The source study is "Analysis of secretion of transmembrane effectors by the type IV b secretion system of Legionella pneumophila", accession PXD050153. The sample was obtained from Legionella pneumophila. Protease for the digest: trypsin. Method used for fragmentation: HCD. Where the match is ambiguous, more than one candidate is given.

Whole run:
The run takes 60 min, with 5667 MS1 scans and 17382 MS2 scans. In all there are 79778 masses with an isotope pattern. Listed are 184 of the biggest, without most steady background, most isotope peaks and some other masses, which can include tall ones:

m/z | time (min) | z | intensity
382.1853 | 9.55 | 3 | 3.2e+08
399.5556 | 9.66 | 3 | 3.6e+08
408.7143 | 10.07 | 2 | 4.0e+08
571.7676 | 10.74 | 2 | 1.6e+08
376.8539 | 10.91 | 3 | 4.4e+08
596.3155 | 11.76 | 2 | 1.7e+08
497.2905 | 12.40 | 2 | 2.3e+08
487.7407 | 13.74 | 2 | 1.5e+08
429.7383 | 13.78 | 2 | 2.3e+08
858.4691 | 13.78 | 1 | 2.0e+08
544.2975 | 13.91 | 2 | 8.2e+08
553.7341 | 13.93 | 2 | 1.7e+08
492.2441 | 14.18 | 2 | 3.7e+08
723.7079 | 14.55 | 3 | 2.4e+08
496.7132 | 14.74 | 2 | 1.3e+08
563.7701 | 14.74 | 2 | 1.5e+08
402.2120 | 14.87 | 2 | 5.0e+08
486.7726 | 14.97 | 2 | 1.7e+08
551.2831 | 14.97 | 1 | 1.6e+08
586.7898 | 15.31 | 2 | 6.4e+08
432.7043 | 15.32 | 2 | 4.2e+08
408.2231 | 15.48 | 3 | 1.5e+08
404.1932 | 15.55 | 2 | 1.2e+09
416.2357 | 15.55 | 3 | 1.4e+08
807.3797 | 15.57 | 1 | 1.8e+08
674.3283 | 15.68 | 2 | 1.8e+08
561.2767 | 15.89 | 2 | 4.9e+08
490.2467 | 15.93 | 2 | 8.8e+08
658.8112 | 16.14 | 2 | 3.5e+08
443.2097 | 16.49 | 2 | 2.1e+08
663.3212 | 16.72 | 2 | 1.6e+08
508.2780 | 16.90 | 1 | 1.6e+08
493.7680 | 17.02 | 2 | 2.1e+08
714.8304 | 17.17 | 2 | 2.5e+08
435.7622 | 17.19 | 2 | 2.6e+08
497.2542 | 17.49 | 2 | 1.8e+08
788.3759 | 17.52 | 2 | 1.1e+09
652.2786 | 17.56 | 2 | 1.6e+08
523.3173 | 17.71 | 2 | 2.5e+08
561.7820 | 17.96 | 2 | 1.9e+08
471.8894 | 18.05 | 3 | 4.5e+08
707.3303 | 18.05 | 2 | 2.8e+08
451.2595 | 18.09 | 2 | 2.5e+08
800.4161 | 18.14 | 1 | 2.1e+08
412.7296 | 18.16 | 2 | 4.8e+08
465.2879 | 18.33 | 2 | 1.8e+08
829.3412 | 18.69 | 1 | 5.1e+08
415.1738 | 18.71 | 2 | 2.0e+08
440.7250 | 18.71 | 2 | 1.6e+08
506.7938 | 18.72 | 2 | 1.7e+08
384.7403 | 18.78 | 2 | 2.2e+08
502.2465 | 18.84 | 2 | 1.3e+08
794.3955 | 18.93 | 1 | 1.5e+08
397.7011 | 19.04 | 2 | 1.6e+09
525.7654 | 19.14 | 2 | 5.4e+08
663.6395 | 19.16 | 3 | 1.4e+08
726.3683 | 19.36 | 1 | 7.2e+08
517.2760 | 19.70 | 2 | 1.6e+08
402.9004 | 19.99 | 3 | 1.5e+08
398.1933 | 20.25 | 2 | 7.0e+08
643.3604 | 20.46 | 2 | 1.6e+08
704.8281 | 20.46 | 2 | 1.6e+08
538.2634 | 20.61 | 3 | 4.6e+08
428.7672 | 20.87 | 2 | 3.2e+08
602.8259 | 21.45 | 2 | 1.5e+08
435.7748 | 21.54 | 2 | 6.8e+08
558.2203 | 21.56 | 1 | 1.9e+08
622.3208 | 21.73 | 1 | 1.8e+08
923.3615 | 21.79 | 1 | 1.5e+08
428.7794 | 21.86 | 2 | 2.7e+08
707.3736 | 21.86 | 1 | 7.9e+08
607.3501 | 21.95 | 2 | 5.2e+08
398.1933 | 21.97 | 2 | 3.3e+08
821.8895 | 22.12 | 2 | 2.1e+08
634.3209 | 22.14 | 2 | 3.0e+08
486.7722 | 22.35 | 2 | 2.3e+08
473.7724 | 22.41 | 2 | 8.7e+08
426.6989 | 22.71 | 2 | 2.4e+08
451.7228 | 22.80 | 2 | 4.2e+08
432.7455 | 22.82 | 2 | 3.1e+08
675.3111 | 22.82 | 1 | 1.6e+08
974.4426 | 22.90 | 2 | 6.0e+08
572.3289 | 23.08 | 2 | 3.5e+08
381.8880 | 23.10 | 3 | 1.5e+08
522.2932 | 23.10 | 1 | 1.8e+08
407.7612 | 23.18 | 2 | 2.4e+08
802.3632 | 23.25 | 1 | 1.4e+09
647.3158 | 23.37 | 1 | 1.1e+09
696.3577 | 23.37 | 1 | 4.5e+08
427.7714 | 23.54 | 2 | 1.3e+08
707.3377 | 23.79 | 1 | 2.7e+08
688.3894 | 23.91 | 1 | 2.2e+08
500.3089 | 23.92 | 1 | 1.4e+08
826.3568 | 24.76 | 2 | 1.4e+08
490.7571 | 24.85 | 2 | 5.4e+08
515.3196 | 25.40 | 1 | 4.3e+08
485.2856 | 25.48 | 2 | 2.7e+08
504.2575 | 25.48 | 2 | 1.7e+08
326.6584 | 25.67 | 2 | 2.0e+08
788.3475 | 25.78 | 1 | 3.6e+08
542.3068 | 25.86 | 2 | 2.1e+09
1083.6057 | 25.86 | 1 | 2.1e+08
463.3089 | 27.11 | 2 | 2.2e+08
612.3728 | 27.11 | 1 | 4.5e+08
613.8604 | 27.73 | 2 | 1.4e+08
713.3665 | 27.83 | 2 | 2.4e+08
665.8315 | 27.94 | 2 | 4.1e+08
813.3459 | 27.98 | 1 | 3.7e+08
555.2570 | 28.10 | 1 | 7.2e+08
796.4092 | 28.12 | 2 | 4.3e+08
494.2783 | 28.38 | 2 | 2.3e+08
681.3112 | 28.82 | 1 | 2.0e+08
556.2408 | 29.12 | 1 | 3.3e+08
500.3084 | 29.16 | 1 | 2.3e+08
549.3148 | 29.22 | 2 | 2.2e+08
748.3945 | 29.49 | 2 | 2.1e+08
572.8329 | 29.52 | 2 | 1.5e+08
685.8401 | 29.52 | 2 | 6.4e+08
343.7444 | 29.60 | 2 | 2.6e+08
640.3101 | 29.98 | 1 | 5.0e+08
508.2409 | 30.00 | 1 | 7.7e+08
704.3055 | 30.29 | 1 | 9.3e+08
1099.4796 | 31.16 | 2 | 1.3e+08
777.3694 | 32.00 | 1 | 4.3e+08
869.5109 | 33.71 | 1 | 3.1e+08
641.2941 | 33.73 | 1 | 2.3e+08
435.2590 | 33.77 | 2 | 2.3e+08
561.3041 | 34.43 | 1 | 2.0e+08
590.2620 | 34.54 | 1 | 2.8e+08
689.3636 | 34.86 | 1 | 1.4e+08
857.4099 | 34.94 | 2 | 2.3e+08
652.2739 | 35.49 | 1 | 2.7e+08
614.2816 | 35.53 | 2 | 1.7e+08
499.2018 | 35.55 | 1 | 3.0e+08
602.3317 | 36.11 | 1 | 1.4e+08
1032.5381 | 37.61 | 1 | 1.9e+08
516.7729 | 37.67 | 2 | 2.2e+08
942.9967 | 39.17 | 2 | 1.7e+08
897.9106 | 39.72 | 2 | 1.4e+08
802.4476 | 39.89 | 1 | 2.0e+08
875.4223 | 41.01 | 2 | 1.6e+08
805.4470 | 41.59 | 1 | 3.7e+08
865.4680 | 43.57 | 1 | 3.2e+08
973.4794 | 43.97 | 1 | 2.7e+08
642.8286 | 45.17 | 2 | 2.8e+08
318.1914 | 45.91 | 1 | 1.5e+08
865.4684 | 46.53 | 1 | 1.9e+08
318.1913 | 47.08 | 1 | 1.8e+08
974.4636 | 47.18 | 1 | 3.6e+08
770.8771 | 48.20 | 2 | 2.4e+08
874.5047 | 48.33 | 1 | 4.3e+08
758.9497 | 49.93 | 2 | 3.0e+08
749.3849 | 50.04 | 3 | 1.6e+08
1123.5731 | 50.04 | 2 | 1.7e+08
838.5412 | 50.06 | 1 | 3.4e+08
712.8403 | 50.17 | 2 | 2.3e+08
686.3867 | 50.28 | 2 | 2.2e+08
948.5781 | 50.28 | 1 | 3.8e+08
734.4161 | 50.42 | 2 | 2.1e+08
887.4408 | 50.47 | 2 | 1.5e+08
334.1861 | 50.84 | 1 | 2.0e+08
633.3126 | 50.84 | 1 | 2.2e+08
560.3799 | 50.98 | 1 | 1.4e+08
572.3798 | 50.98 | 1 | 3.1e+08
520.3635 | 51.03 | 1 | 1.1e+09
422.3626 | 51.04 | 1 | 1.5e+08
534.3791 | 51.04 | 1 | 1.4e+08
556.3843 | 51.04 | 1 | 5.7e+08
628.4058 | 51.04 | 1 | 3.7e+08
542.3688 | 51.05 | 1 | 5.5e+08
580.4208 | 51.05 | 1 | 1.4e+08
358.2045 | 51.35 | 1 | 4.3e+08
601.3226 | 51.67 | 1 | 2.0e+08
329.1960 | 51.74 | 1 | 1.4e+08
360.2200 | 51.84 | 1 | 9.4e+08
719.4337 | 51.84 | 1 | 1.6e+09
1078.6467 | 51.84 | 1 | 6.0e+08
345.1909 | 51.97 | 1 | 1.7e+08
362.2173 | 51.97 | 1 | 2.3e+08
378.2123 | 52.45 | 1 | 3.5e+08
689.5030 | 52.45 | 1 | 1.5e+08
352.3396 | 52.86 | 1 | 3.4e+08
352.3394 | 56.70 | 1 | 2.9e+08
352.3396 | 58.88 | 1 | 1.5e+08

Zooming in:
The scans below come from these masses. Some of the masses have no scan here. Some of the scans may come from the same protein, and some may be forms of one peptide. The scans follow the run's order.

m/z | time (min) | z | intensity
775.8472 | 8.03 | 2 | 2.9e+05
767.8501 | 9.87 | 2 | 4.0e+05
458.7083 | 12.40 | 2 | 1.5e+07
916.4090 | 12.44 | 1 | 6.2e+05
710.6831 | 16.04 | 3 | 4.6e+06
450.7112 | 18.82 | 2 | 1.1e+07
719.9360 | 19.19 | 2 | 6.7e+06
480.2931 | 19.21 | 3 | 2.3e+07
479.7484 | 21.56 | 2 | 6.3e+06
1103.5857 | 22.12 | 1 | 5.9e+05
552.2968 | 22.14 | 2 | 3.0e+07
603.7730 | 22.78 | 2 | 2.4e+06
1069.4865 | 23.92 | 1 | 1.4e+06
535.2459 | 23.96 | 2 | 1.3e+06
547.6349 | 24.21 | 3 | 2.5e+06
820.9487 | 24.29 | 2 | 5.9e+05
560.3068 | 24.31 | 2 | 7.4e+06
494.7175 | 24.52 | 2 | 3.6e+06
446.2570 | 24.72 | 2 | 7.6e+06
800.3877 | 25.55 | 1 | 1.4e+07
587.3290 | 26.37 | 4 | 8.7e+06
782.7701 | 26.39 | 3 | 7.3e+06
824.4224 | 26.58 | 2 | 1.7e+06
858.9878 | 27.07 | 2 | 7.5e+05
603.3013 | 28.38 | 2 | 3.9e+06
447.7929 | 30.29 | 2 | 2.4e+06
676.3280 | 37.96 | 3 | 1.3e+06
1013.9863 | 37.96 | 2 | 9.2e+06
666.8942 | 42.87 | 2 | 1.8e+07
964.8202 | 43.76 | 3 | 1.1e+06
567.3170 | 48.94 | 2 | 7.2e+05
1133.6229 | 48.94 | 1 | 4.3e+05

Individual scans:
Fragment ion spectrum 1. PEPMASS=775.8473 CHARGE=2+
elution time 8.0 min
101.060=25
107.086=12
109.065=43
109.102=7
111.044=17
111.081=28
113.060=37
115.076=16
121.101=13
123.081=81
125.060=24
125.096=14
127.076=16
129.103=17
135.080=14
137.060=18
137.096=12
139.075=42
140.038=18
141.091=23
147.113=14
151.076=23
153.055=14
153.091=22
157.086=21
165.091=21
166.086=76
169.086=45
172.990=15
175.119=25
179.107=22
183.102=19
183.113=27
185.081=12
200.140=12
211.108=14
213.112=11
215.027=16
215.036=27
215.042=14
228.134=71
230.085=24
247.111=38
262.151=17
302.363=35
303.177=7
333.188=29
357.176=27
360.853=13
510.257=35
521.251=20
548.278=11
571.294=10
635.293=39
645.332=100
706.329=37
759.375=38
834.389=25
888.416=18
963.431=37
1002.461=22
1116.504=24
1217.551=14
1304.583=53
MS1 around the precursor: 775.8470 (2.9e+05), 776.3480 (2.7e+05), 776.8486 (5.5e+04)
Hits:
1. VM(ox)STNNENPSQASR (confident, 99%)
Matched peaks: {"175.119": "y1", "183.113": "b2-CH4SO", "247.111": "b2", "262.151": "y2", "333.188": "y3", "548.278": "y5", "645.332": "y6", "759.375": "y7", "888.416": "y8", "1002.461": "y9", "1116.504": "y10", "1217.551": "y11", "1304.583": "y12"}

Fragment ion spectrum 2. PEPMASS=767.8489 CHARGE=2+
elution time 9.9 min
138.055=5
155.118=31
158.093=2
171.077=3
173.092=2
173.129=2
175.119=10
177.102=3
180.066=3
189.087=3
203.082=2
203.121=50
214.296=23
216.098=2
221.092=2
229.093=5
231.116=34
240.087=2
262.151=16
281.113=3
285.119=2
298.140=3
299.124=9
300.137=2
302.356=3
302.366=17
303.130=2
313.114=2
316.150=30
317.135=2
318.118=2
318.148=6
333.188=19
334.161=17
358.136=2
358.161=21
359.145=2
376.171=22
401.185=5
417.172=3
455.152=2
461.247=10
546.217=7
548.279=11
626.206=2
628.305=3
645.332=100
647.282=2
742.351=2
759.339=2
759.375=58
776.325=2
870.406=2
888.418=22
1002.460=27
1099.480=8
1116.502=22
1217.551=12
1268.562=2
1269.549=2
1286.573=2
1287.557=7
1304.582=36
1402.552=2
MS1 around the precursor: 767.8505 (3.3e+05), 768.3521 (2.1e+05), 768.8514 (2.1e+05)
Relative to scan 1, this peptide measures about 16.00 Da lighter. The peaks in common include scan 1's y5, y6, y7, y8, y9, y10, y11 and y12. Moved by the same mass: that scan's b2 to 231.116.
Hits:
1. VMSTNNENPSQASR (confident, 99%)
Matched peaks: {"158.093": "y1-NH3", "171.077": "ST-H2O internal", "175.119": "y1", "189.087": "ST internal", "203.121": "a2", "216.098": "TN internal", "229.093": "NN internal", "231.116": "b2", "262.151": "y2", "285.119": "STN-H2O internal", "300.137": "b3-H2O", "303.130": "STN internal", "318.148": "b3", "333.188": "y3", "358.136": "NNE internal", "401.185": "b4-H2O", "417.172": "STNN internal", "461.247": "y4", "548.279": "y5", "628.305": "y6-NH3", "645.332": "y6", "647.282": "b6", "742.351": "y7-NH3", "759.339": "p-NH3^2", "759.375": "y7", "776.325": "b7", "870.406": "y8-H2O", "888.418": "y8", "1002.460": "y9", "1099.480": "y10-NH3", "1116.502": "y10", "1217.551": "y11", "1286.573": "y12-H2O", "1287.557": "y12-NH3", "1304.582": "y12"}

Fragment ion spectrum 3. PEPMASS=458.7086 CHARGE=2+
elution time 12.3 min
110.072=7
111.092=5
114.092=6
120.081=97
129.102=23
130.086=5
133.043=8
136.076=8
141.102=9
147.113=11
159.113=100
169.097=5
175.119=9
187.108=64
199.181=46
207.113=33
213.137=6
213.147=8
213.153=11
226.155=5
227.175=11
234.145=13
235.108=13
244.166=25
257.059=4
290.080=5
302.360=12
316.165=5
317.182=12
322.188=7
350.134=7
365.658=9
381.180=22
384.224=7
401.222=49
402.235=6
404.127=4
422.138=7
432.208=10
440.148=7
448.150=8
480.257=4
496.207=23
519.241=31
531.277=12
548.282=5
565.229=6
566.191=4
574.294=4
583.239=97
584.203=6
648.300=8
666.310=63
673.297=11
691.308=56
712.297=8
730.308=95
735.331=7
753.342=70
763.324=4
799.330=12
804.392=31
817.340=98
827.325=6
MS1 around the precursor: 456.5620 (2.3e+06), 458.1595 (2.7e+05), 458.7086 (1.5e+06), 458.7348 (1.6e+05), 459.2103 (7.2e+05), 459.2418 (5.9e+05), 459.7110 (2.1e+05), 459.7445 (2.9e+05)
Hits:
1. VSFSDM(ox)SK (confident, 99%)
Matched peaks: {"120.081": "imm. F", "129.102": "y1-H2O", "130.086": "y1-NH3", "147.113": "y1", "159.113": "a2", "169.097": "b2-H2O", "187.108": "b2", "207.113": "SF-CO internal", "234.145": "y2", "235.108": "SF internal", "316.165": "b3-H2O", "317.182": "y3-CH4SO", "350.134": "FSD internal", "365.658": "y6^2", "381.180": "y3", "432.208": "y4-CH4SO", "496.207": "y4", "519.241": "y5-CH4SO", "565.229": "y5-H2O", "583.239": "y5", "666.310": "y6-CH4SO", "712.297": "y6-H2O", "730.308": "y6", "753.342": "y7-CH4SO", "799.330": "y7-H2O", "817.340": "y7"}

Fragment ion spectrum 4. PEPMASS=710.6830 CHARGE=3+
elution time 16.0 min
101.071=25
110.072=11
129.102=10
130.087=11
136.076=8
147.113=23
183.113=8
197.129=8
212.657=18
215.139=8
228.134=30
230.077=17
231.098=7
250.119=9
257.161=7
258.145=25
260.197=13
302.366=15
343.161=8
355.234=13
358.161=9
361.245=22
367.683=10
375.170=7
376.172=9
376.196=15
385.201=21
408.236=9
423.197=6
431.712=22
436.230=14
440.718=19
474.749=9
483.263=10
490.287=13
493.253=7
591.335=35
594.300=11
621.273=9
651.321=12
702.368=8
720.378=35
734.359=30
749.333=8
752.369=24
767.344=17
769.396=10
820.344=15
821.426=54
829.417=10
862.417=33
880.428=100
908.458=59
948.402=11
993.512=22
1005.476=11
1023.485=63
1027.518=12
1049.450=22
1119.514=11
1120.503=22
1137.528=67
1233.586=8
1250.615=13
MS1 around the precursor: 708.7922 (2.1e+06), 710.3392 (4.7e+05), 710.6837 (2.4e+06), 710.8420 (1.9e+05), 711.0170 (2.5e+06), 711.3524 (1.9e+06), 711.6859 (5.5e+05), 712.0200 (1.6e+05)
Hits:
1. INAHGTGTQLNDSTETETIK (confident, 99%)
Matched peaks: {"101.071": "imm. Q", "110.072": "imm. H", "129.102": "y1-H2O", "130.087": "y1-NH3", "147.113": "y1", "197.129": "TI-H2O internal", "215.139": "TI internal", "228.134": "b2", "230.077": "ND internal", "231.098": "TE internal", "260.197": "y2", "343.161": "LND internal", "361.245": "y3", "367.683": "b8-H2O^2", "408.236": "a4", "431.712": "b9-H2O^2", "436.230": "b4", "440.718": "b9^2", "490.287": "y4", "493.253": "b5", "591.335": "y5", "594.300": "b6", "651.321": "b7", "702.368": "y6-H2O", "720.378": "y6", "734.359": "b8-H2O", "752.369": "b8", "821.426": "y7", "862.417": "b9-H2O", "880.428": "b9", "908.458": "y8", "993.512": "b10", "1005.476": "y9-H2O", "1023.485": "y9", "1119.514": "y10-H2O", "1120.503": "y10-NH3", "1137.528": "y10", "1233.586": "y11-NH3", "1250.615": "y11"}

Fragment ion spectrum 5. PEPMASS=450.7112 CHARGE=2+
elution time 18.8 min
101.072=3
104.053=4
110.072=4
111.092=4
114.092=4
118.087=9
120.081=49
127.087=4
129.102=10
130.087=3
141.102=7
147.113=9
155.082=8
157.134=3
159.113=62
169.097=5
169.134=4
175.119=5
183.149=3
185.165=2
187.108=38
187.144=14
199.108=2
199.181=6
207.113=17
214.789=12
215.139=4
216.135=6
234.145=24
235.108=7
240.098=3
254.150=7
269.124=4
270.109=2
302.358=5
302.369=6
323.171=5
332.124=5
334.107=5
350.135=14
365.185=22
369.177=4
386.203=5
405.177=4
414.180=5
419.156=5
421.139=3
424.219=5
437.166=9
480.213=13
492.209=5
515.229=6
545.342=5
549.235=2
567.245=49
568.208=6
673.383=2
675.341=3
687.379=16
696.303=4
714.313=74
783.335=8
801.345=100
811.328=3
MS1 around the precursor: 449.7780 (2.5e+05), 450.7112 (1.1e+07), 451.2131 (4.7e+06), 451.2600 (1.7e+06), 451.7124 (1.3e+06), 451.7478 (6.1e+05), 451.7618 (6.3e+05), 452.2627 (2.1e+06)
Relative to scan 3, this peptide measures about 15.99 Da lighter. Shared peaks include that scan's b2, y1 and y2. Moved by the same mass: that scan's y3 to 365.185, y4 to 480.213, y5 to 567.245, y6 to 714.313, y7 to 801.345.
Hits:
1. VSFSDMSK (confident, 99%)
Matched peaks: {"104.053": "imm. M", "120.081": "imm. F", "129.102": "y1-H2O", "130.087": "y1-NH3", "147.113": "y1", "159.113": "a2", "169.097": "b2-H2O", "187.108": "b2", "207.113": "SF-CO internal", "216.135": "y2-H2O", "234.145": "y2", "235.108": "SF internal", "332.124": "FSD-H2O internal", "334.107": "SDM internal", "350.135": "FSD internal", "365.185": "y3", "421.139": "SDMS internal", "437.166": "SFSD internal", "480.213": "y4", "549.235": "y5-H2O", "567.245": "y5", "696.303": "y6-H2O", "714.313": "y6", "783.335": "y7-H2O", "801.345": "y7"}

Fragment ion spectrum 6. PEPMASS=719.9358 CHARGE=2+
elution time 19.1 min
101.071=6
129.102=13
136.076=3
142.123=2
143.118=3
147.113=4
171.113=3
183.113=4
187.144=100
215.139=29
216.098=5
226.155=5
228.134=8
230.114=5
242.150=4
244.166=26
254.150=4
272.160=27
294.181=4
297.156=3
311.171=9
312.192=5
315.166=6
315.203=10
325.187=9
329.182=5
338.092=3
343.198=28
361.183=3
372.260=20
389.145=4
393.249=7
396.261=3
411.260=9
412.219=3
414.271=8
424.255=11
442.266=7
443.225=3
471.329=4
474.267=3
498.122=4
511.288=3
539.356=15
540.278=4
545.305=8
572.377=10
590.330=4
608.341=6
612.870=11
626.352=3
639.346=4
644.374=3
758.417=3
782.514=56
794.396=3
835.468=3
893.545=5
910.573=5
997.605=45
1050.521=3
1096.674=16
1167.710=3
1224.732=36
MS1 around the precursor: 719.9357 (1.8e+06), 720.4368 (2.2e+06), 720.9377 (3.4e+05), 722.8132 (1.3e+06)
Hits:
1. TIGAVSQPITVKPK (confident, 99%)
Matched peaks: {"101.071": "imm. Q", "129.102": "y1-H2O", "143.118": "IG-CO internal", "147.113": "y1", "171.113": "IG internal", "187.144": "a2", "215.139": "b2", "216.098": "SQ internal", "226.155": "y2-H2O", "228.134": "GAV internal", "242.150": "IGA internal", "244.166": "y2", "254.150": "b3-H2O", "272.160": "b3", "294.181": "PIT-H2O internal", "297.156": "VSQ-H2O internal", "312.192": "PIT internal", "315.166": "VSQ internal", "315.203": "a4", "325.187": "b4-H2O", "343.198": "b4", "372.260": "y3", "411.260": "PITV internal", "412.219": "VSQP internal", "414.271": "a5", "424.255": "b5-H2O", "442.266": "b5", "471.329": "y4", "511.288": "b6-H2O", "539.356": "PITVK internal", "572.377": "y5", "612.870": "y12^2", "639.346": "b7-H2O", "782.514": "y7", "893.545": "y8-NH3", "910.573": "y8", "997.605": "y9", "1096.674": "y10", "1167.710": "y11", "1224.732": "y12"}

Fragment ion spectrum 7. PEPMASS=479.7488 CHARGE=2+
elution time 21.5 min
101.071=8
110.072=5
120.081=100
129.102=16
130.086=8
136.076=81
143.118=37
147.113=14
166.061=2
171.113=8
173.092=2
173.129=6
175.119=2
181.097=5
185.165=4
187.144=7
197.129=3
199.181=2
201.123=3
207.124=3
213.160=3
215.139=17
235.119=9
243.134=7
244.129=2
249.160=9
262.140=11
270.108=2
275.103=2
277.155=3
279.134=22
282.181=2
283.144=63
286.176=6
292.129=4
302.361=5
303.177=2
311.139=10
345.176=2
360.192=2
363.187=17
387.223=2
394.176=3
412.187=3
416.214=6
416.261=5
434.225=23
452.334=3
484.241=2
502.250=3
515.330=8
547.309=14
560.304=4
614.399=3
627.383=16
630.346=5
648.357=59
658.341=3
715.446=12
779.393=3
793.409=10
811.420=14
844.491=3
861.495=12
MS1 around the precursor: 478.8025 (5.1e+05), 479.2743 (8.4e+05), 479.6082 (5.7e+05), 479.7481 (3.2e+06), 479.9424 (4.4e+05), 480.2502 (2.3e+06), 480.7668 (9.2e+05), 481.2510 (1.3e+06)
Hits:
1. FYTLATDK (confident, 99%)
Matched peaks: {"120.081": "imm. F", "129.102": "y1-H2O", "130.086": "y1-NH3", "136.076": "imm. Y", "147.113": "y1", "173.092": "AT internal", "187.144": "TL-CO internal", "197.129": "TL-H2O internal", "215.139": "TL internal", "244.129": "y2-H2O", "262.140": "y2", "283.144": "a2", "286.176": "TLA internal", "311.139": "b2", "345.176": "y3-H2O", "363.187": "y3", "387.223": "TLAT internal", "394.176": "b3-H2O", "412.187": "b3", "416.214": "y4-H2O", "434.225": "y4", "547.309": "y5", "630.346": "y6-H2O", "648.357": "y6", "793.409": "y7-H2O", "811.420": "y7"}

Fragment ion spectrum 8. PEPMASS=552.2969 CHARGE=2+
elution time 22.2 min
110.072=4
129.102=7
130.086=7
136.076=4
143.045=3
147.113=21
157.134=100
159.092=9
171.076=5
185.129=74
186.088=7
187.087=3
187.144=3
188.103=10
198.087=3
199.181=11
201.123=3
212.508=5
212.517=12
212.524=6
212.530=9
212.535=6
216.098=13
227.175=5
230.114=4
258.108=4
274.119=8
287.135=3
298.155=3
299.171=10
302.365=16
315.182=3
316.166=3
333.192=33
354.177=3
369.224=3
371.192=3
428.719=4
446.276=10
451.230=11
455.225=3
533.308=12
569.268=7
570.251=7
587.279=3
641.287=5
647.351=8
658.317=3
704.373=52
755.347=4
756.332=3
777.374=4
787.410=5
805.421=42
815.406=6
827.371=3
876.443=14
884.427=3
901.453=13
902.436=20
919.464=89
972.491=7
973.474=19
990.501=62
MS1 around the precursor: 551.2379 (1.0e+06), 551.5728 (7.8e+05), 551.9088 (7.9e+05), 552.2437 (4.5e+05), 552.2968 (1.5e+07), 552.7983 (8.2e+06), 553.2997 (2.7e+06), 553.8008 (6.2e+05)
Hits:
1. IANTGNSLWK (confident, 99%)
Matched peaks: {"129.102": "y1-H2O", "130.086": "y1-NH3", "147.113": "y1", "157.134": "a2", "159.092": "imm. W", "185.129": "b2", "186.088": "AN internal", "188.103": "NT-CO internal", "198.087": "NT-H2O internal", "201.123": "SL internal", "216.098": "NT internal", "287.135": "ANT internal", "299.171": "b3", "315.182": "y2-H2O", "316.166": "y2-NH3", "333.192": "y2", "446.276": "y3", "451.230": "y8-H2O^2", "533.308": "y4", "641.287": "b7-NH3", "647.351": "y5", "658.317": "b7", "704.373": "y6", "787.410": "y7-H2O", "805.421": "y7", "901.453": "y8-H2O", "902.436": "y8-NH3", "919.464": "y8", "972.491": "y9-H2O", "973.474": "y9-NH3", "990.501": "y9"}

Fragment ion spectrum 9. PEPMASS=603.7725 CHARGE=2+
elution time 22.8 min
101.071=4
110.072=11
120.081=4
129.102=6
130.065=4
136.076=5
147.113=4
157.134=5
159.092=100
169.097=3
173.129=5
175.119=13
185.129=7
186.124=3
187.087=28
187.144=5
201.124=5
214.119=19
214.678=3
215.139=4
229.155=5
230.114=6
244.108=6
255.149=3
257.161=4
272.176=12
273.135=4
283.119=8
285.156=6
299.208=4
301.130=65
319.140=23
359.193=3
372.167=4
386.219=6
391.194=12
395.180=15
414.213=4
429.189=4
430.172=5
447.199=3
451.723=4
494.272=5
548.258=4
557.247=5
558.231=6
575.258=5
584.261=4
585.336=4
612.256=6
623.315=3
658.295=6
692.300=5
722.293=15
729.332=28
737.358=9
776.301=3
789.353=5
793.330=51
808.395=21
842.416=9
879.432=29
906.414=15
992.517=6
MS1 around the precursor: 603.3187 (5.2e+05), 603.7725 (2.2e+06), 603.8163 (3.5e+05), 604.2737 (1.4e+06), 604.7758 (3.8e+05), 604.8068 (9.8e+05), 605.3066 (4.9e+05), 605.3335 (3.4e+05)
Hits:
1. GGWIAM(ox)QQHY (confident, 99%)
Matched peaks: {"101.071": "imm. Q", "110.072": "imm. H", "136.076": "imm. Y", "157.134": "IA-CO internal", "159.092": "imm. W", "185.129": "IA internal", "244.108": "GW internal", "273.135": "a3", "283.119": "b3-H2O", "301.130": "b3", "319.140": "y2", "386.219": "a4", "414.213": "b4", "429.189": "y3-H2O", "430.172": "y3-NH3", "447.199": "y3", "557.247": "y4-H2O", "558.231": "y4-NH3", "575.258": "y4", "658.295": "y5-CH4SO", "722.293": "y5", "729.332": "y6-CH4SO", "776.301": "y6-NH3", "793.330": "y6", "842.416": "y7-CH4SO", "906.414": "y7"}

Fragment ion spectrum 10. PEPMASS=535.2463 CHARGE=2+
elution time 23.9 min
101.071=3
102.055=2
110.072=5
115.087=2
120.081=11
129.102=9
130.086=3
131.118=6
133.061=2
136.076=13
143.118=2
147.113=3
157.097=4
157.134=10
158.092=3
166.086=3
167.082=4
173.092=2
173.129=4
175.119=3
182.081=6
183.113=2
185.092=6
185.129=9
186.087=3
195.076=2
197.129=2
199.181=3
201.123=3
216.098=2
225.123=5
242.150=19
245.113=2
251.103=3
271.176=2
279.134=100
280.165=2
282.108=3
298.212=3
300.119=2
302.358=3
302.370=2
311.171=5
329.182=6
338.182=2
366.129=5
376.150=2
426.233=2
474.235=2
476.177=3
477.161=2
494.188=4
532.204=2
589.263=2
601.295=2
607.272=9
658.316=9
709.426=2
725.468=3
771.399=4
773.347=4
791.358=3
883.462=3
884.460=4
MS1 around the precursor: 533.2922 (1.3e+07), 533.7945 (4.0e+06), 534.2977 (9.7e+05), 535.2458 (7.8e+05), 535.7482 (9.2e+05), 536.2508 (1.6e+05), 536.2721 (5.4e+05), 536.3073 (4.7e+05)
Hits:
1. IQSYDPSPY (confident, 99%)
Matched peaks: {"101.071": "imm. Q", "136.076": "imm. Y", "157.097": "PS-CO internal", "167.082": "PS-H2O internal", "182.081": "y1", "185.092": "PS internal", "216.098": "QS internal", "225.123": "b2-NH3", "242.150": "b2", "251.103": "SY internal", "279.134": "y2", "282.108": "DPS-H2O internal", "300.119": "DPS internal", "311.171": "b3-H2O", "329.182": "b3", "366.129": "SYD internal", "376.150": "YDP internal", "474.235": "b4-H2O", "494.188": "QSYD internal", "589.263": "b5-H2O", "607.272": "b5", "773.347": "b7-H2O", "791.358": "b7"}

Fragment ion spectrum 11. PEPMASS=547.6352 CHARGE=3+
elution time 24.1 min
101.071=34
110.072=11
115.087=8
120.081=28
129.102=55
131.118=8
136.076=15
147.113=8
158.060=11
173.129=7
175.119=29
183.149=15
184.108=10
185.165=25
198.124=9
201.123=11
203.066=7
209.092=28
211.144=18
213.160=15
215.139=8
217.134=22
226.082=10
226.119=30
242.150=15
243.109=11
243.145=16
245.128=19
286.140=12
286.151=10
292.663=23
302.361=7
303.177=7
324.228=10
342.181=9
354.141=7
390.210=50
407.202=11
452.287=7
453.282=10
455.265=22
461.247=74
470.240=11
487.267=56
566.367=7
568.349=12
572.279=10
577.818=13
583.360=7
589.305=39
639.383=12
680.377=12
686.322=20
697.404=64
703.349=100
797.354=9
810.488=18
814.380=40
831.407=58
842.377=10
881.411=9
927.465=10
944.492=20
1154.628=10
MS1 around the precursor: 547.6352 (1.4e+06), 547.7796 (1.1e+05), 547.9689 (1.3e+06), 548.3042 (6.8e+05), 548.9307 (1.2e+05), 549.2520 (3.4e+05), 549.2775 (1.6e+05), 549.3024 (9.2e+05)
Hits:
1. NKPFPLLQNQASQR (confident, 99%)
Matched peaks: {"101.071": "imm. Q", "120.081": "imm. F", "175.119": "y1", "183.149": "PL-CO internal", "211.144": "PL internal", "217.134": "PF-CO internal", "226.119": "b2-NH3", "242.150": "LQ internal", "243.109": "QN internal", "243.145": "b2", "245.128": "PF internal", "286.151": "y2-NH3", "292.663": "b5^2", "303.177": "y2", "324.228": "PLL internal", "342.181": "PFP internal", "390.210": "y3", "407.202": "y7-H2O^2", "452.287": "PLLQ internal", "455.265": "PFPL internal", "461.247": "y4", "470.240": "b4-NH3", "487.267": "b4", "568.349": "PFPLL internal", "572.279": "y5-NH3", "577.818": "y10^2", "589.305": "y5", "680.377": "b6-NH3", "686.322": "y6-NH3", "697.404": "b6", "703.349": "y6", "810.488": "b7", "814.380": "y7-NH3", "831.407": "y7", "927.465": "y8-NH3", "944.492": "y8", "1154.628": "y10"}

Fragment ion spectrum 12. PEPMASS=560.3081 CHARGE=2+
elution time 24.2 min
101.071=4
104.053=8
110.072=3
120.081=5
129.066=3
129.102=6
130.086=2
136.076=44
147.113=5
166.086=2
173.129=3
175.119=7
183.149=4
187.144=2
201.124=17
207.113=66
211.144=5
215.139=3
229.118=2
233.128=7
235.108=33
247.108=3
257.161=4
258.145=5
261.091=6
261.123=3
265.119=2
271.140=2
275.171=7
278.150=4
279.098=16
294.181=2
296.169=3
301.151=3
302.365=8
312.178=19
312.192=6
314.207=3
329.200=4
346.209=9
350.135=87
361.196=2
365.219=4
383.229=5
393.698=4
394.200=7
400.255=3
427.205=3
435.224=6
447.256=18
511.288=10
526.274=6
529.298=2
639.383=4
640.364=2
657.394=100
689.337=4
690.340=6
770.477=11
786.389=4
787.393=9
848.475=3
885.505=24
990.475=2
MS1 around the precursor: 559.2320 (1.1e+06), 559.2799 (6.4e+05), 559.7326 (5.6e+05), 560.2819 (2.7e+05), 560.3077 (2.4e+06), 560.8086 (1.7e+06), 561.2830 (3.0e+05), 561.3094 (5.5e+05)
Hits:
1. AYDIPITAQK (confident, 99%)
Matched peaks: {"101.071": "imm. Q", "129.102": "y1-H2O", "130.086": "y1-NH3", "136.076": "imm. Y", "147.113": "y1", "183.149": "IP-CO internal", "187.144": "IT-CO internal", "201.124": "DI-CO internal", "207.113": "a2", "211.144": "IP internal", "215.139": "IT internal", "229.118": "DI internal", "235.108": "b2", "257.161": "y2-H2O", "258.145": "y2-NH3", "275.171": "y2", "279.098": "YD internal", "294.181": "PIT-H2O internal", "301.151": "TAQ internal", "312.192": "PIT internal", "329.200": "y6^2", "346.209": "y3", "350.135": "b3", "383.229": "PITA internal", "447.256": "y4", "511.288": "PITAQ internal", "639.383": "y6-H2O", "640.364": "y6-NH3", "657.394": "y6", "770.477": "y7", "885.505": "y8"}

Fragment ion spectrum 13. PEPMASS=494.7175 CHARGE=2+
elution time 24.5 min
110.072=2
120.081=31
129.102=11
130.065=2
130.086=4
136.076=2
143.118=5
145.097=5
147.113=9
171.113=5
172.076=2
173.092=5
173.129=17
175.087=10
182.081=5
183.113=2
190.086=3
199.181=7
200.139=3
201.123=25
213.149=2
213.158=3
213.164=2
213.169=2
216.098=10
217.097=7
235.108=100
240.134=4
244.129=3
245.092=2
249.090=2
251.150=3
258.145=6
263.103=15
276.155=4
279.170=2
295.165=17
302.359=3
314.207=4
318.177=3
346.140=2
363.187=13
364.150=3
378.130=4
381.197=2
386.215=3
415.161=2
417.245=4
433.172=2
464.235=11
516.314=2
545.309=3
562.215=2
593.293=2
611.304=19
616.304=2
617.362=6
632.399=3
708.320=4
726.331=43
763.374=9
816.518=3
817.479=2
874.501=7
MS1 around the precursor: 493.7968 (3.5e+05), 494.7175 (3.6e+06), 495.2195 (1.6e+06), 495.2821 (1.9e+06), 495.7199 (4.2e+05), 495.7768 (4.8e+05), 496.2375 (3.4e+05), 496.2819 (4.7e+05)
Hits:
1. DFDFTSEK (confident, 99%)
Matched peaks: {"120.081": "imm. F", "129.102": "y1-H2O", "130.086": "y1-NH3", "147.113": "y1", "235.108": "a2", "245.092": "b2-H2O", "258.145": "y2-H2O", "263.103": "b2", "276.155": "y2", "346.140": "DFT-H2O internal", "363.187": "y3", "364.150": "DFT internal", "378.130": "b3", "464.235": "y4", "593.293": "y5-H2O", "611.304": "y5", "708.320": "y6-H2O", "726.331": "y6"}

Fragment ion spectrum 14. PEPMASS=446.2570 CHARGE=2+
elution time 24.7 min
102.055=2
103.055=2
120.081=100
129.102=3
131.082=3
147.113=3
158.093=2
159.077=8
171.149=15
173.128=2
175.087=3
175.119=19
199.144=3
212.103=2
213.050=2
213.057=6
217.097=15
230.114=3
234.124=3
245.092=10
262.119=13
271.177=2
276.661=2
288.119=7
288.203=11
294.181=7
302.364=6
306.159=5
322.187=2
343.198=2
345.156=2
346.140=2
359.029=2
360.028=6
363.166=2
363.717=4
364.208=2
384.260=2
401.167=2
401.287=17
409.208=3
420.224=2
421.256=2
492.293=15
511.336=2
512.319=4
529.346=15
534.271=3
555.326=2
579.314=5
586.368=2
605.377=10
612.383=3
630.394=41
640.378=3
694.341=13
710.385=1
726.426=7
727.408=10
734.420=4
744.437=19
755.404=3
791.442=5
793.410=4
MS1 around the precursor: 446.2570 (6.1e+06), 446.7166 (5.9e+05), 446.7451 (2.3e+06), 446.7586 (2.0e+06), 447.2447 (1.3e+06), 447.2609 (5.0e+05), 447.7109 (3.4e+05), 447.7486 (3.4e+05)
Hits:
1. FNTQLLR (confident, 99%)
Matched peaks: {"120.081": "imm. F", "158.093": "y1-NH3", "175.119": "y1", "212.103": "TQ-H2O internal", "230.114": "TQ internal", "234.124": "a2", "245.092": "b2-NH3", "262.119": "b2", "271.177": "y2-NH3", "288.203": "y2", "343.198": "TQL internal", "345.156": "b3-H2O", "346.140": "b3-NH3", "363.166": "b3", "363.717": "y6-H2O^2", "364.208": "y6-NH3^2", "384.260": "y3-NH3", "401.287": "y3", "511.336": "y4-H2O", "512.319": "y4-NH3", "529.346": "y4", "612.383": "y5-H2O", "630.394": "y5", "726.426": "y6-H2O", "727.408": "y6-NH3", "744.437": "y6"}

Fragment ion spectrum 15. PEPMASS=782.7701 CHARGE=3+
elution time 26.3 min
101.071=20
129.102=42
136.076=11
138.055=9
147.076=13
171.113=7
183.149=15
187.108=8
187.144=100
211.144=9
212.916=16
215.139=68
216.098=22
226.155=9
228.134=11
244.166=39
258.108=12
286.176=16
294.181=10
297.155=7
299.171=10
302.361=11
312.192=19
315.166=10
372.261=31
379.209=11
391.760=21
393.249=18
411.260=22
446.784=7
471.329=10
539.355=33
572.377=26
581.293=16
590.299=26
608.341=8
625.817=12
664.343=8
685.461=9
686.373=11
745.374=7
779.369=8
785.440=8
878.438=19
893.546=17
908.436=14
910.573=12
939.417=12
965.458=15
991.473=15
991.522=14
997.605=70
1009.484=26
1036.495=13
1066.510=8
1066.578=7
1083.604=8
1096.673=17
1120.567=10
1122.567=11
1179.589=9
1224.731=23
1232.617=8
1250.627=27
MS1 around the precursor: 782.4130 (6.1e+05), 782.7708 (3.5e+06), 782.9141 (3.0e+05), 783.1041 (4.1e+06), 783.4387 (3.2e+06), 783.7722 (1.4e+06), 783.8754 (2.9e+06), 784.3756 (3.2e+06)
Compared with scan 6, the neutral mass is about 907.43 Da heavier. Recurring here: that scan's y2, y3, y4, y5, y8, y9, y10 and y12. Shifted by that mass, divided by the ion's charge: that scan's b3 to 1179.589 (b11 here), b4 to 1250.627 (b12 here), y12^2 to 1066.578 (y20^2 here).
Hits:
1. TLATDKDYTIGAVSQPITVKPK (confident, 99%)
Matched peaks: {"101.071": "imm. Q", "129.102": "y1-H2O", "136.076": "imm. Y", "171.113": "IG internal", "183.149": "PI-CO internal", "187.108": "VS internal", "187.144": "a2", "211.144": "PI internal", "215.139": "b2", "216.098": "SQ internal", "226.155": "y2-H2O", "228.134": "GAV internal", "244.166": "y2", "286.176": "b3", "294.181": "PIT-H2O internal", "297.155": "VSQ-H2O internal", "312.192": "PIT internal", "315.166": "VSQ internal", "372.261": "y3", "391.760": "y7^2", "411.260": "PITV internal", "446.784": "y8-H2O^2", "471.329": "y4", "539.355": "PITVK internal", "572.377": "y5", "581.293": "b11-H2O^2", "590.299": "b11^2", "625.817": "b12^2", "685.461": "y6", "745.374": "b7", "893.546": "y8-NH3", "908.436": "b8", "910.573": "y8", "991.473": "b9-H2O", "997.605": "y9", "1009.484": "b9", "1066.578": "y20^2", "1096.673": "y10", "1122.567": "b10", "1179.589": "b11", "1224.731": "y12", "1232.617": "b12-H2O", "1250.627": "b12"}

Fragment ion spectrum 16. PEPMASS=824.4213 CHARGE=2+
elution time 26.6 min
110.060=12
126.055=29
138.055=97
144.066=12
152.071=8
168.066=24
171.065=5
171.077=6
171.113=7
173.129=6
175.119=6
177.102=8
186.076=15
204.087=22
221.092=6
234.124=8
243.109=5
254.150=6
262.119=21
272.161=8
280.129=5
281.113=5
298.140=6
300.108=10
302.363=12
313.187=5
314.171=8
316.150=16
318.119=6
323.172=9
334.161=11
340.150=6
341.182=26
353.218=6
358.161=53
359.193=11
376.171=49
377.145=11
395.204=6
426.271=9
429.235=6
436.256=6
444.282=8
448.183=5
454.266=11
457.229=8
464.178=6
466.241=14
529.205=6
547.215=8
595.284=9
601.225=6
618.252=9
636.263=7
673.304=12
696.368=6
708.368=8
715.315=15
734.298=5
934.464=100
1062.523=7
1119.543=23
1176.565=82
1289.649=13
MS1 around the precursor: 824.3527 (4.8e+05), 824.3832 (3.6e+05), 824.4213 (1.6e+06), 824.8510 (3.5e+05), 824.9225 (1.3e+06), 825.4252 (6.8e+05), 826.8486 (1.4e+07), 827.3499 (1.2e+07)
Hits:
1. IGTSIGGQPELEAGYR (confident, 99%)
Matched peaks: {"171.113": "b2", "175.119": "y1", "243.109": "GGQ internal", "254.150": "b3-H2O", "272.161": "b3", "314.171": "LEA internal", "341.182": "b4-H2O", "359.193": "b4", "395.204": "y3", "454.266": "b5-H2O", "466.241": "y4", "595.284": "y5", "696.368": "b8-H2O", "708.368": "y6", "934.464": "y8", "1062.523": "y9", "1119.543": "y10", "1176.565": "y11", "1289.649": "y12"}

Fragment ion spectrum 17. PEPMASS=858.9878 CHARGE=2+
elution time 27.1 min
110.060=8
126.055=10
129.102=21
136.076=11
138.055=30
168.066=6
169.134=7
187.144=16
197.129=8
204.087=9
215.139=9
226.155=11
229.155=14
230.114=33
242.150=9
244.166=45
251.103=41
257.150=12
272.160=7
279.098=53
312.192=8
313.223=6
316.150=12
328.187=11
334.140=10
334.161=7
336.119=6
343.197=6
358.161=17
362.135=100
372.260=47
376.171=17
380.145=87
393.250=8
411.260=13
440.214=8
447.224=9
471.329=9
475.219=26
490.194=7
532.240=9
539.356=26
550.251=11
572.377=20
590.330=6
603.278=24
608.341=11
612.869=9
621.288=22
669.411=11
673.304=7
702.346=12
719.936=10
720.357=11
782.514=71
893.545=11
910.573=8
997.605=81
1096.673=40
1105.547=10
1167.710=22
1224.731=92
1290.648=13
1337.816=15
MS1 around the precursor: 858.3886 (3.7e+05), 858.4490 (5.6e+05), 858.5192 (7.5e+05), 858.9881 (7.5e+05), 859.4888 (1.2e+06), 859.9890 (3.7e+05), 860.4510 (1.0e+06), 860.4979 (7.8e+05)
Against scan 6, the neutral mass is about 278.10 Da heavier. The peaks in common include scan 6's y5, y7, y8, y9, y10, y11, y12 and y12^2. Shifted by that mass: that scan's b3 to 550.251 (b5 here), b4 to 621.288 (b6 here), b5 to 720.357 (b7 here).
Hits:
1. DYTIGAVSQPITVKPK (fairly confident, 90%)
Matched peaks: {"129.102": "y1-H2O", "136.076": "imm. Y", "187.144": "TI-CO internal", "197.129": "TI-H2O internal", "215.139": "TI internal", "226.155": "y2-H2O", "242.150": "IGA internal", "244.166": "y2", "251.103": "a2", "272.160": "TIG internal", "279.098": "b2", "312.192": "PIT internal", "343.197": "TIGA internal", "362.135": "b3-H2O", "372.260": "y3", "380.145": "b3", "411.260": "PITV internal", "471.329": "y4", "475.219": "b4-H2O", "532.240": "b5-H2O", "539.356": "PITVK internal", "550.251": "b5", "572.377": "y5", "603.278": "b6-H2O", "612.869": "y12^2", "621.288": "b6", "669.411": "y13^2", "702.346": "b7-H2O", "719.936": "y14^2", "720.357": "b7", "782.514": "y7", "893.545": "y8-NH3", "910.573": "y8", "997.605": "y9", "1096.673": "y10", "1167.710": "y11", "1224.731": "y12", "1337.816": "y13"}

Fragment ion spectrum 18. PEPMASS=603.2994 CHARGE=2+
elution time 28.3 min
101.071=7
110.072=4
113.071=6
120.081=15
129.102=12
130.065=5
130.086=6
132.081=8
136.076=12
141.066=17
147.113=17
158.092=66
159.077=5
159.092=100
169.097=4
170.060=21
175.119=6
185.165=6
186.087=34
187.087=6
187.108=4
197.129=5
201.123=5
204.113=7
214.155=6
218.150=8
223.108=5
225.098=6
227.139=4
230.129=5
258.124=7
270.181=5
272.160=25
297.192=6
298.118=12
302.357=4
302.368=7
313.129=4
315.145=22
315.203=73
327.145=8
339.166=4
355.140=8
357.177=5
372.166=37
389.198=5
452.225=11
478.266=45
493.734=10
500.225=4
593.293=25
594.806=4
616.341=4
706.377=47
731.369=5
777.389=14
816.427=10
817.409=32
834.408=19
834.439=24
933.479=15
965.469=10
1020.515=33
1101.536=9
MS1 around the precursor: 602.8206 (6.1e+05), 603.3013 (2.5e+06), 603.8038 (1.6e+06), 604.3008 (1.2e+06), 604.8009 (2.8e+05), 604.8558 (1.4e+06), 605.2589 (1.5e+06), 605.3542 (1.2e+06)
Hits:
1. NAWQIDYPAK (confident, 99%)
Matched peaks: {"101.071": "imm. Q", "129.102": "y1-H2O", "130.086": "y1-NH3", "136.076": "imm. Y", "147.113": "y1", "158.092": "a2", "159.092": "imm. W", "169.097": "PA internal", "186.087": "b2", "201.123": "y2-NH3", "218.150": "y2", "230.129": "AW-CO internal", "258.124": "AW internal", "297.192": "y3-H2O", "315.145": "WQ internal", "315.203": "y3", "355.140": "b3-NH3", "357.177": "QID internal", "372.166": "b3", "478.266": "y4", "500.225": "b4", "593.293": "y5", "706.377": "y6", "816.427": "y7-H2O", "817.409": "y7-NH3", "834.439": "y7", "1020.515": "y8"}

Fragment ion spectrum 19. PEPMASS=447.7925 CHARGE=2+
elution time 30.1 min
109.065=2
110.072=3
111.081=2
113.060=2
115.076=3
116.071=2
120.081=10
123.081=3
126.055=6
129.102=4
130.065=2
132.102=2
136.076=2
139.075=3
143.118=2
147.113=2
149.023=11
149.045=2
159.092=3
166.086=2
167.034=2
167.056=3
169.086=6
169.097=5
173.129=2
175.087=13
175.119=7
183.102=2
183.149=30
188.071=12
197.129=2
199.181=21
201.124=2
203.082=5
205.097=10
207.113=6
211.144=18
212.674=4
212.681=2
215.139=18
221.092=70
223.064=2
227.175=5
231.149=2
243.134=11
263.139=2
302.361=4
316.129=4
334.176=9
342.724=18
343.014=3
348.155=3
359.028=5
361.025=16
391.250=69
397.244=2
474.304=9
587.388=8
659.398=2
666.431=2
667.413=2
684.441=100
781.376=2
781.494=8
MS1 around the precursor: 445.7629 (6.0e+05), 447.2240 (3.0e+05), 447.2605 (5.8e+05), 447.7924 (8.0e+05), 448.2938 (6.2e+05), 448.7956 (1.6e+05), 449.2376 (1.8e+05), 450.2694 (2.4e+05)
Hits:
1. IPPLSVIR (confident, 99%)
Matched peaks: {"173.129": "LS-CO internal", "175.119": "y1", "183.149": "a2", "201.124": "LS internal", "211.144": "b2", "342.724": "y6^2", "391.250": "y7^2", "397.244": "PLSV internal", "474.304": "y4", "587.388": "y5", "666.431": "y6-H2O", "667.413": "y6-NH3", "684.441": "y6", "781.494": "y7"}

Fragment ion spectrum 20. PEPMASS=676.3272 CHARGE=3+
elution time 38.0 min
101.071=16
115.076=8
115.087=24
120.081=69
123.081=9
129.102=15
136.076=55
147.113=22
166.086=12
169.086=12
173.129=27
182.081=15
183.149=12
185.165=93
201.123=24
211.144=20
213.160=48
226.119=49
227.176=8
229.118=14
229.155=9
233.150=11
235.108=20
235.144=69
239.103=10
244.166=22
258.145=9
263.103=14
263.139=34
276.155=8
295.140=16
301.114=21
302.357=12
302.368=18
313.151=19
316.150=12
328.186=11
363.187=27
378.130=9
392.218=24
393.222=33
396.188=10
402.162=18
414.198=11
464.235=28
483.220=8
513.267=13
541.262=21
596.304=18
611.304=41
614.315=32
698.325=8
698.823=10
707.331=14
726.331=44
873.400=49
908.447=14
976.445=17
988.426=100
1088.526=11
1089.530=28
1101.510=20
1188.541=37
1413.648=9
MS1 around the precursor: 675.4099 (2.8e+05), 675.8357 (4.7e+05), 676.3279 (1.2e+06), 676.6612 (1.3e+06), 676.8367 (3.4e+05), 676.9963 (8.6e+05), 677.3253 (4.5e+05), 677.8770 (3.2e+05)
Compared with scan 13, the neutral mass is about 1038.54 Da heavier. Shared peaks include that scan's y1, y2, y3, y4, y5 and y6.
Hits:
1. VLDGQTPQSLDFDFTSEK (confident, 99%)
Matched peaks: {"101.071": "imm. Q", "120.081": "imm. F", "129.102": "y1-H2O", "147.113": "y1", "173.129": "SL-CO internal", "185.165": "a2", "201.123": "SL internal", "213.160": "b2", "226.119": "PQ internal", "229.118": "LD internal", "235.108": "DF-CO internal", "258.145": "y2-H2O", "263.103": "DF internal", "276.155": "y2", "295.140": "PQS-H2O internal", "301.114": "DGQ internal", "313.151": "PQS internal", "316.150": "SLD internal", "328.186": "b3", "363.187": "y3", "378.130": "DFD internal", "402.162": "DGQT internal", "414.198": "LDGQ internal", "464.235": "y4", "513.267": "b5", "541.262": "PQSLD internal", "596.304": "b6-H2O", "611.304": "y5", "614.315": "b6", "698.325": "y12-H2O^2", "698.823": "y12-NH3^2", "707.331": "y12^2", "726.331": "y6", "873.400": "y7", "908.447": "b9-H2O", "988.426": "y8", "1101.510": "y9", "1188.541": "y10", "1413.648": "y12"}

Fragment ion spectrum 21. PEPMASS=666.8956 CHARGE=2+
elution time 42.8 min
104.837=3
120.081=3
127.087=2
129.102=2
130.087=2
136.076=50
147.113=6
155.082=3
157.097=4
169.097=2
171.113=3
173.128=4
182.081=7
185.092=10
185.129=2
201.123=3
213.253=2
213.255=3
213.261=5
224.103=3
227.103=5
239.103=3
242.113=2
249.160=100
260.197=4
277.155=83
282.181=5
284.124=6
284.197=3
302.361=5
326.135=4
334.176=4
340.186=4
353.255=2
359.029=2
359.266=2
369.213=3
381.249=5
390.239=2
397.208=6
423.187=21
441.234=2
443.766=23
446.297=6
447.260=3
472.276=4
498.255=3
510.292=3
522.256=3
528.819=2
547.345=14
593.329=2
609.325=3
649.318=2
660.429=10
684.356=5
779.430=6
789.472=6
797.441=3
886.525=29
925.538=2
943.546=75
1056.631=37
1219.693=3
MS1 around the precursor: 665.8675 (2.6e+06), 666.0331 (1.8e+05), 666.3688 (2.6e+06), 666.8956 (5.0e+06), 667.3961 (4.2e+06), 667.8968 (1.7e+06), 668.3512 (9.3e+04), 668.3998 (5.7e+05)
Hits:
1. LYIGPEITSVLK (confident, 99%)
Matched peaks: {"127.087": "GP-CO internal", "129.102": "y1-H2O", "130.087": "y1-NH3", "136.076": "imm. Y", "147.113": "y1", "155.082": "GP internal", "171.113": "IG internal", "227.103": "PE internal", "249.160": "a2", "260.197": "y2", "277.155": "b2", "284.124": "GPE internal", "334.176": "YIG internal", "340.186": "PEI internal", "359.266": "y3", "390.239": "b3", "397.208": "IGPE internal", "441.234": "PEIT internal", "443.766": "y8^2", "446.297": "y4", "447.260": "b4", "472.276": "y9^2", "528.819": "y10^2", "547.345": "y5", "660.429": "y6", "789.472": "y7", "886.525": "y8", "925.538": "y9-H2O", "943.546": "y9", "1056.631": "y10", "1219.693": "y11"}

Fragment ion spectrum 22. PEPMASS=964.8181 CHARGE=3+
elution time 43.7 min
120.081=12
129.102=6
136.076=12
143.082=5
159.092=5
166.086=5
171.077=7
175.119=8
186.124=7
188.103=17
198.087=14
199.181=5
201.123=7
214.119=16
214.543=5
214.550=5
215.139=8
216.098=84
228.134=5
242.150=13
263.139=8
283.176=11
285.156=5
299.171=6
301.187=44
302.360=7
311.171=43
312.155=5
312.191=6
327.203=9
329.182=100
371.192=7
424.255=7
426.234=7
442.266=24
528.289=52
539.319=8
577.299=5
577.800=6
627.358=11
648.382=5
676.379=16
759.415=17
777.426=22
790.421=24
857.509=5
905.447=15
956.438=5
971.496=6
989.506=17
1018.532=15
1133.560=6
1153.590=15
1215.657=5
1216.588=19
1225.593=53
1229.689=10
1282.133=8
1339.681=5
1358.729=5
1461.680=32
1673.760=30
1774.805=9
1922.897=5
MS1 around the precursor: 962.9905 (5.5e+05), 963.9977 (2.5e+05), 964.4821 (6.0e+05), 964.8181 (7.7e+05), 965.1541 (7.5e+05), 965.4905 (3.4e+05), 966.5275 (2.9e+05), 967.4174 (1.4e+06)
Hits:
1. NTLLPTINLHTPDPAC(cam)DLDYVPNAAR as its M+1 isotope (confident, 99%)
Matched peaks: {"136.076": "imm. Y", "143.082": "AA internal", "175.119": "y1", "188.103": "a2", "198.087": "b2-H2O", "215.139": "TL internal", "216.098": "b2", "228.134": "IN internal", "263.139": "YV internal", "301.187": "a3", "311.171": "b3-H2O", "312.155": "b3-NH3", "312.191": "LPT internal", "329.182": "b3", "424.255": "b4-H2O", "426.234": "PTIN internal", "442.266": "b4", "528.289": "y5", "539.319": "b5", "627.358": "y6", "676.379": "PTINLH internal", "790.421": "y7", "905.447": "y8", "956.438": "y17^2", "1018.532": "y9", "1133.560": "y10", "1216.588": "y22-H2O^2", "1225.593": "y22^2", "1282.133": "y23^2", "1461.680": "y13", "1673.760": "y15", "1774.805": "y16"}

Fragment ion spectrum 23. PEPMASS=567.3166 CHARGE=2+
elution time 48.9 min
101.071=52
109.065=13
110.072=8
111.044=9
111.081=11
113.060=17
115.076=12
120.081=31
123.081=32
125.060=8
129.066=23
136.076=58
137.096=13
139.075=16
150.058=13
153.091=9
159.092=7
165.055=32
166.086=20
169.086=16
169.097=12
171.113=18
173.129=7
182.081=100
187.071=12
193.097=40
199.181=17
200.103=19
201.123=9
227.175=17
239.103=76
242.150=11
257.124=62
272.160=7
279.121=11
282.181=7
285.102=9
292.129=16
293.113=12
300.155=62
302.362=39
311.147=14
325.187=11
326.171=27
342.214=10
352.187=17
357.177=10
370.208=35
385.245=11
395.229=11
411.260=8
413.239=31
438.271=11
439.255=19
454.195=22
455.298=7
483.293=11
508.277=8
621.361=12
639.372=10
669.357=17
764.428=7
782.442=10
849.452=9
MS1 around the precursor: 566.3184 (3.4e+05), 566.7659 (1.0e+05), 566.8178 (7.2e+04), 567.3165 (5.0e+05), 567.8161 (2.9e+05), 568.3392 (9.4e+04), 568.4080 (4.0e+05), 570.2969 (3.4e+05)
Hits:
1. GAQILGEIIGY (confident, 99%)
Matched peaks: {"101.071": "a2", "129.066": "b2", "136.076": "imm. Y", "182.081": "y1", "239.103": "y2", "257.124": "b3", "300.155": "LGE internal", "342.214": "a4", "352.187": "y3", "370.208": "b4", "413.239": "ILGE internal", "455.298": "a5", "483.293": "b5", "669.357": "b7", "782.442": "b8"}

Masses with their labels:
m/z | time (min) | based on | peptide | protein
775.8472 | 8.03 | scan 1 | VM(ox)STNNENPSQASR | Nodulation protein E (A0AAN2UYH0)
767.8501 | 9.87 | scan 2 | VMSTNNENPSQASR | Nodulation protein E (A0AAN2UYH0)
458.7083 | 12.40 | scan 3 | VSFSDM(ox)SK | yidC
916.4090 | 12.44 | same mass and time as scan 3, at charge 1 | VSFSDM(ox)SK | yidC
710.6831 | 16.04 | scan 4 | INAHGTGTQLNDSTETETIK | Nodulation protein E (A0AAN2UYH0)
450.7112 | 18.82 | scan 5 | VSFSDMSK | yidC
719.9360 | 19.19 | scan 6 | TIGAVSQPITVKPK | yidC
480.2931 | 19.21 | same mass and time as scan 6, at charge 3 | TIGAVSQPITVKPK | yidC
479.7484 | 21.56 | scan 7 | FYTLATDK | yidC
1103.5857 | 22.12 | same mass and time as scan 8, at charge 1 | IANTGNSLWK | yidC
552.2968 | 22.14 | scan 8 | IANTGNSLWK | yidC
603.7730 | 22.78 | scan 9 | GGWIAM(ox)QQHY | yidC
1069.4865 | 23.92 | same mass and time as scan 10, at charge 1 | IQSYDPSPY | Nodulation protein E (A0AAN2UYH0)
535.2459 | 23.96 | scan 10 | IQSYDPSPY | Nodulation protein E (A0AAN2UYH0)
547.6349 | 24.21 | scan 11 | NKPFPLLQNQASQR | yidC
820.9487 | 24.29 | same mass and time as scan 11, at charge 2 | NKPFPLLQNQASQR | yidC
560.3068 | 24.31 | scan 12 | AYDIPITAQK | Nodulation protein E (A0AAN2UYH0)
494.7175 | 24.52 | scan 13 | DFDFTSEK | yidC
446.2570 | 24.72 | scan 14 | FNTQLLR | yidC
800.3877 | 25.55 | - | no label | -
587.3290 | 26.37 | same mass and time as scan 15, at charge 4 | TLATDKDYTIGAVSQPITVKPK | yidC
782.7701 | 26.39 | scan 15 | TLATDKDYTIGAVSQPITVKPK | yidC
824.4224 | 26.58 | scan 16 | IGTSIGGQPELEAGYR | Nodulation protein E (A0AAN2UYH0)
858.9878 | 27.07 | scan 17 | DYTIGAVSQPITVKPK | yidC
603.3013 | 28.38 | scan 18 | NAWQIDYPAK | yidC
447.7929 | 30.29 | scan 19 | IPPLSVIR | Nodulation protein E (A0AAN2UYH0)
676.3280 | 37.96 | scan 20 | VLDGQTPQSLDFDFTSEK | yidC
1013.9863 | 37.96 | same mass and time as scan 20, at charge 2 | VLDGQTPQSLDFDFTSEK | yidC
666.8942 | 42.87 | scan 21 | LYIGPEITSVLK | yidC
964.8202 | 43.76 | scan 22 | NTLLPTINLHTPDPAC(cam)DLDYVPNAAR as its M+1 isotope | Nodulation protein E (A0AAN2UYH0)
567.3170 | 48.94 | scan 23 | GAQILGEIIGY | Nodulation protein E (A0AAN2UYH0)
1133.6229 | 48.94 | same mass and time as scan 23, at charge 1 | GAQILGEIIGY | Nodulation protein E (A0AAN2UYH0)

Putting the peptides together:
- Scans 1, 2, 4, 10, 12, 16, 19, 22 and 23: 8 peptides of Nodulation protein E (JBJ86_11725, A0AAN2UYH0). These scans cover residues 37-45, 102-117, 127-134, 205-218, 248-258, 296-315, 322-331 and 356-381 of its 409 residues.
- Scans 3, 5, 6, 7, 8, 9, 11, 13, 14, 15, 17, 18, 20 and 21: 13 peptides of Membrane protein insertase YidC (yidC, Q5ZR81). These scans cover residues 21-30, 109-122, 131-148, 193-202, 205-211, 243-250, 259-268, 283-306 and 315-326 of its 556 residues.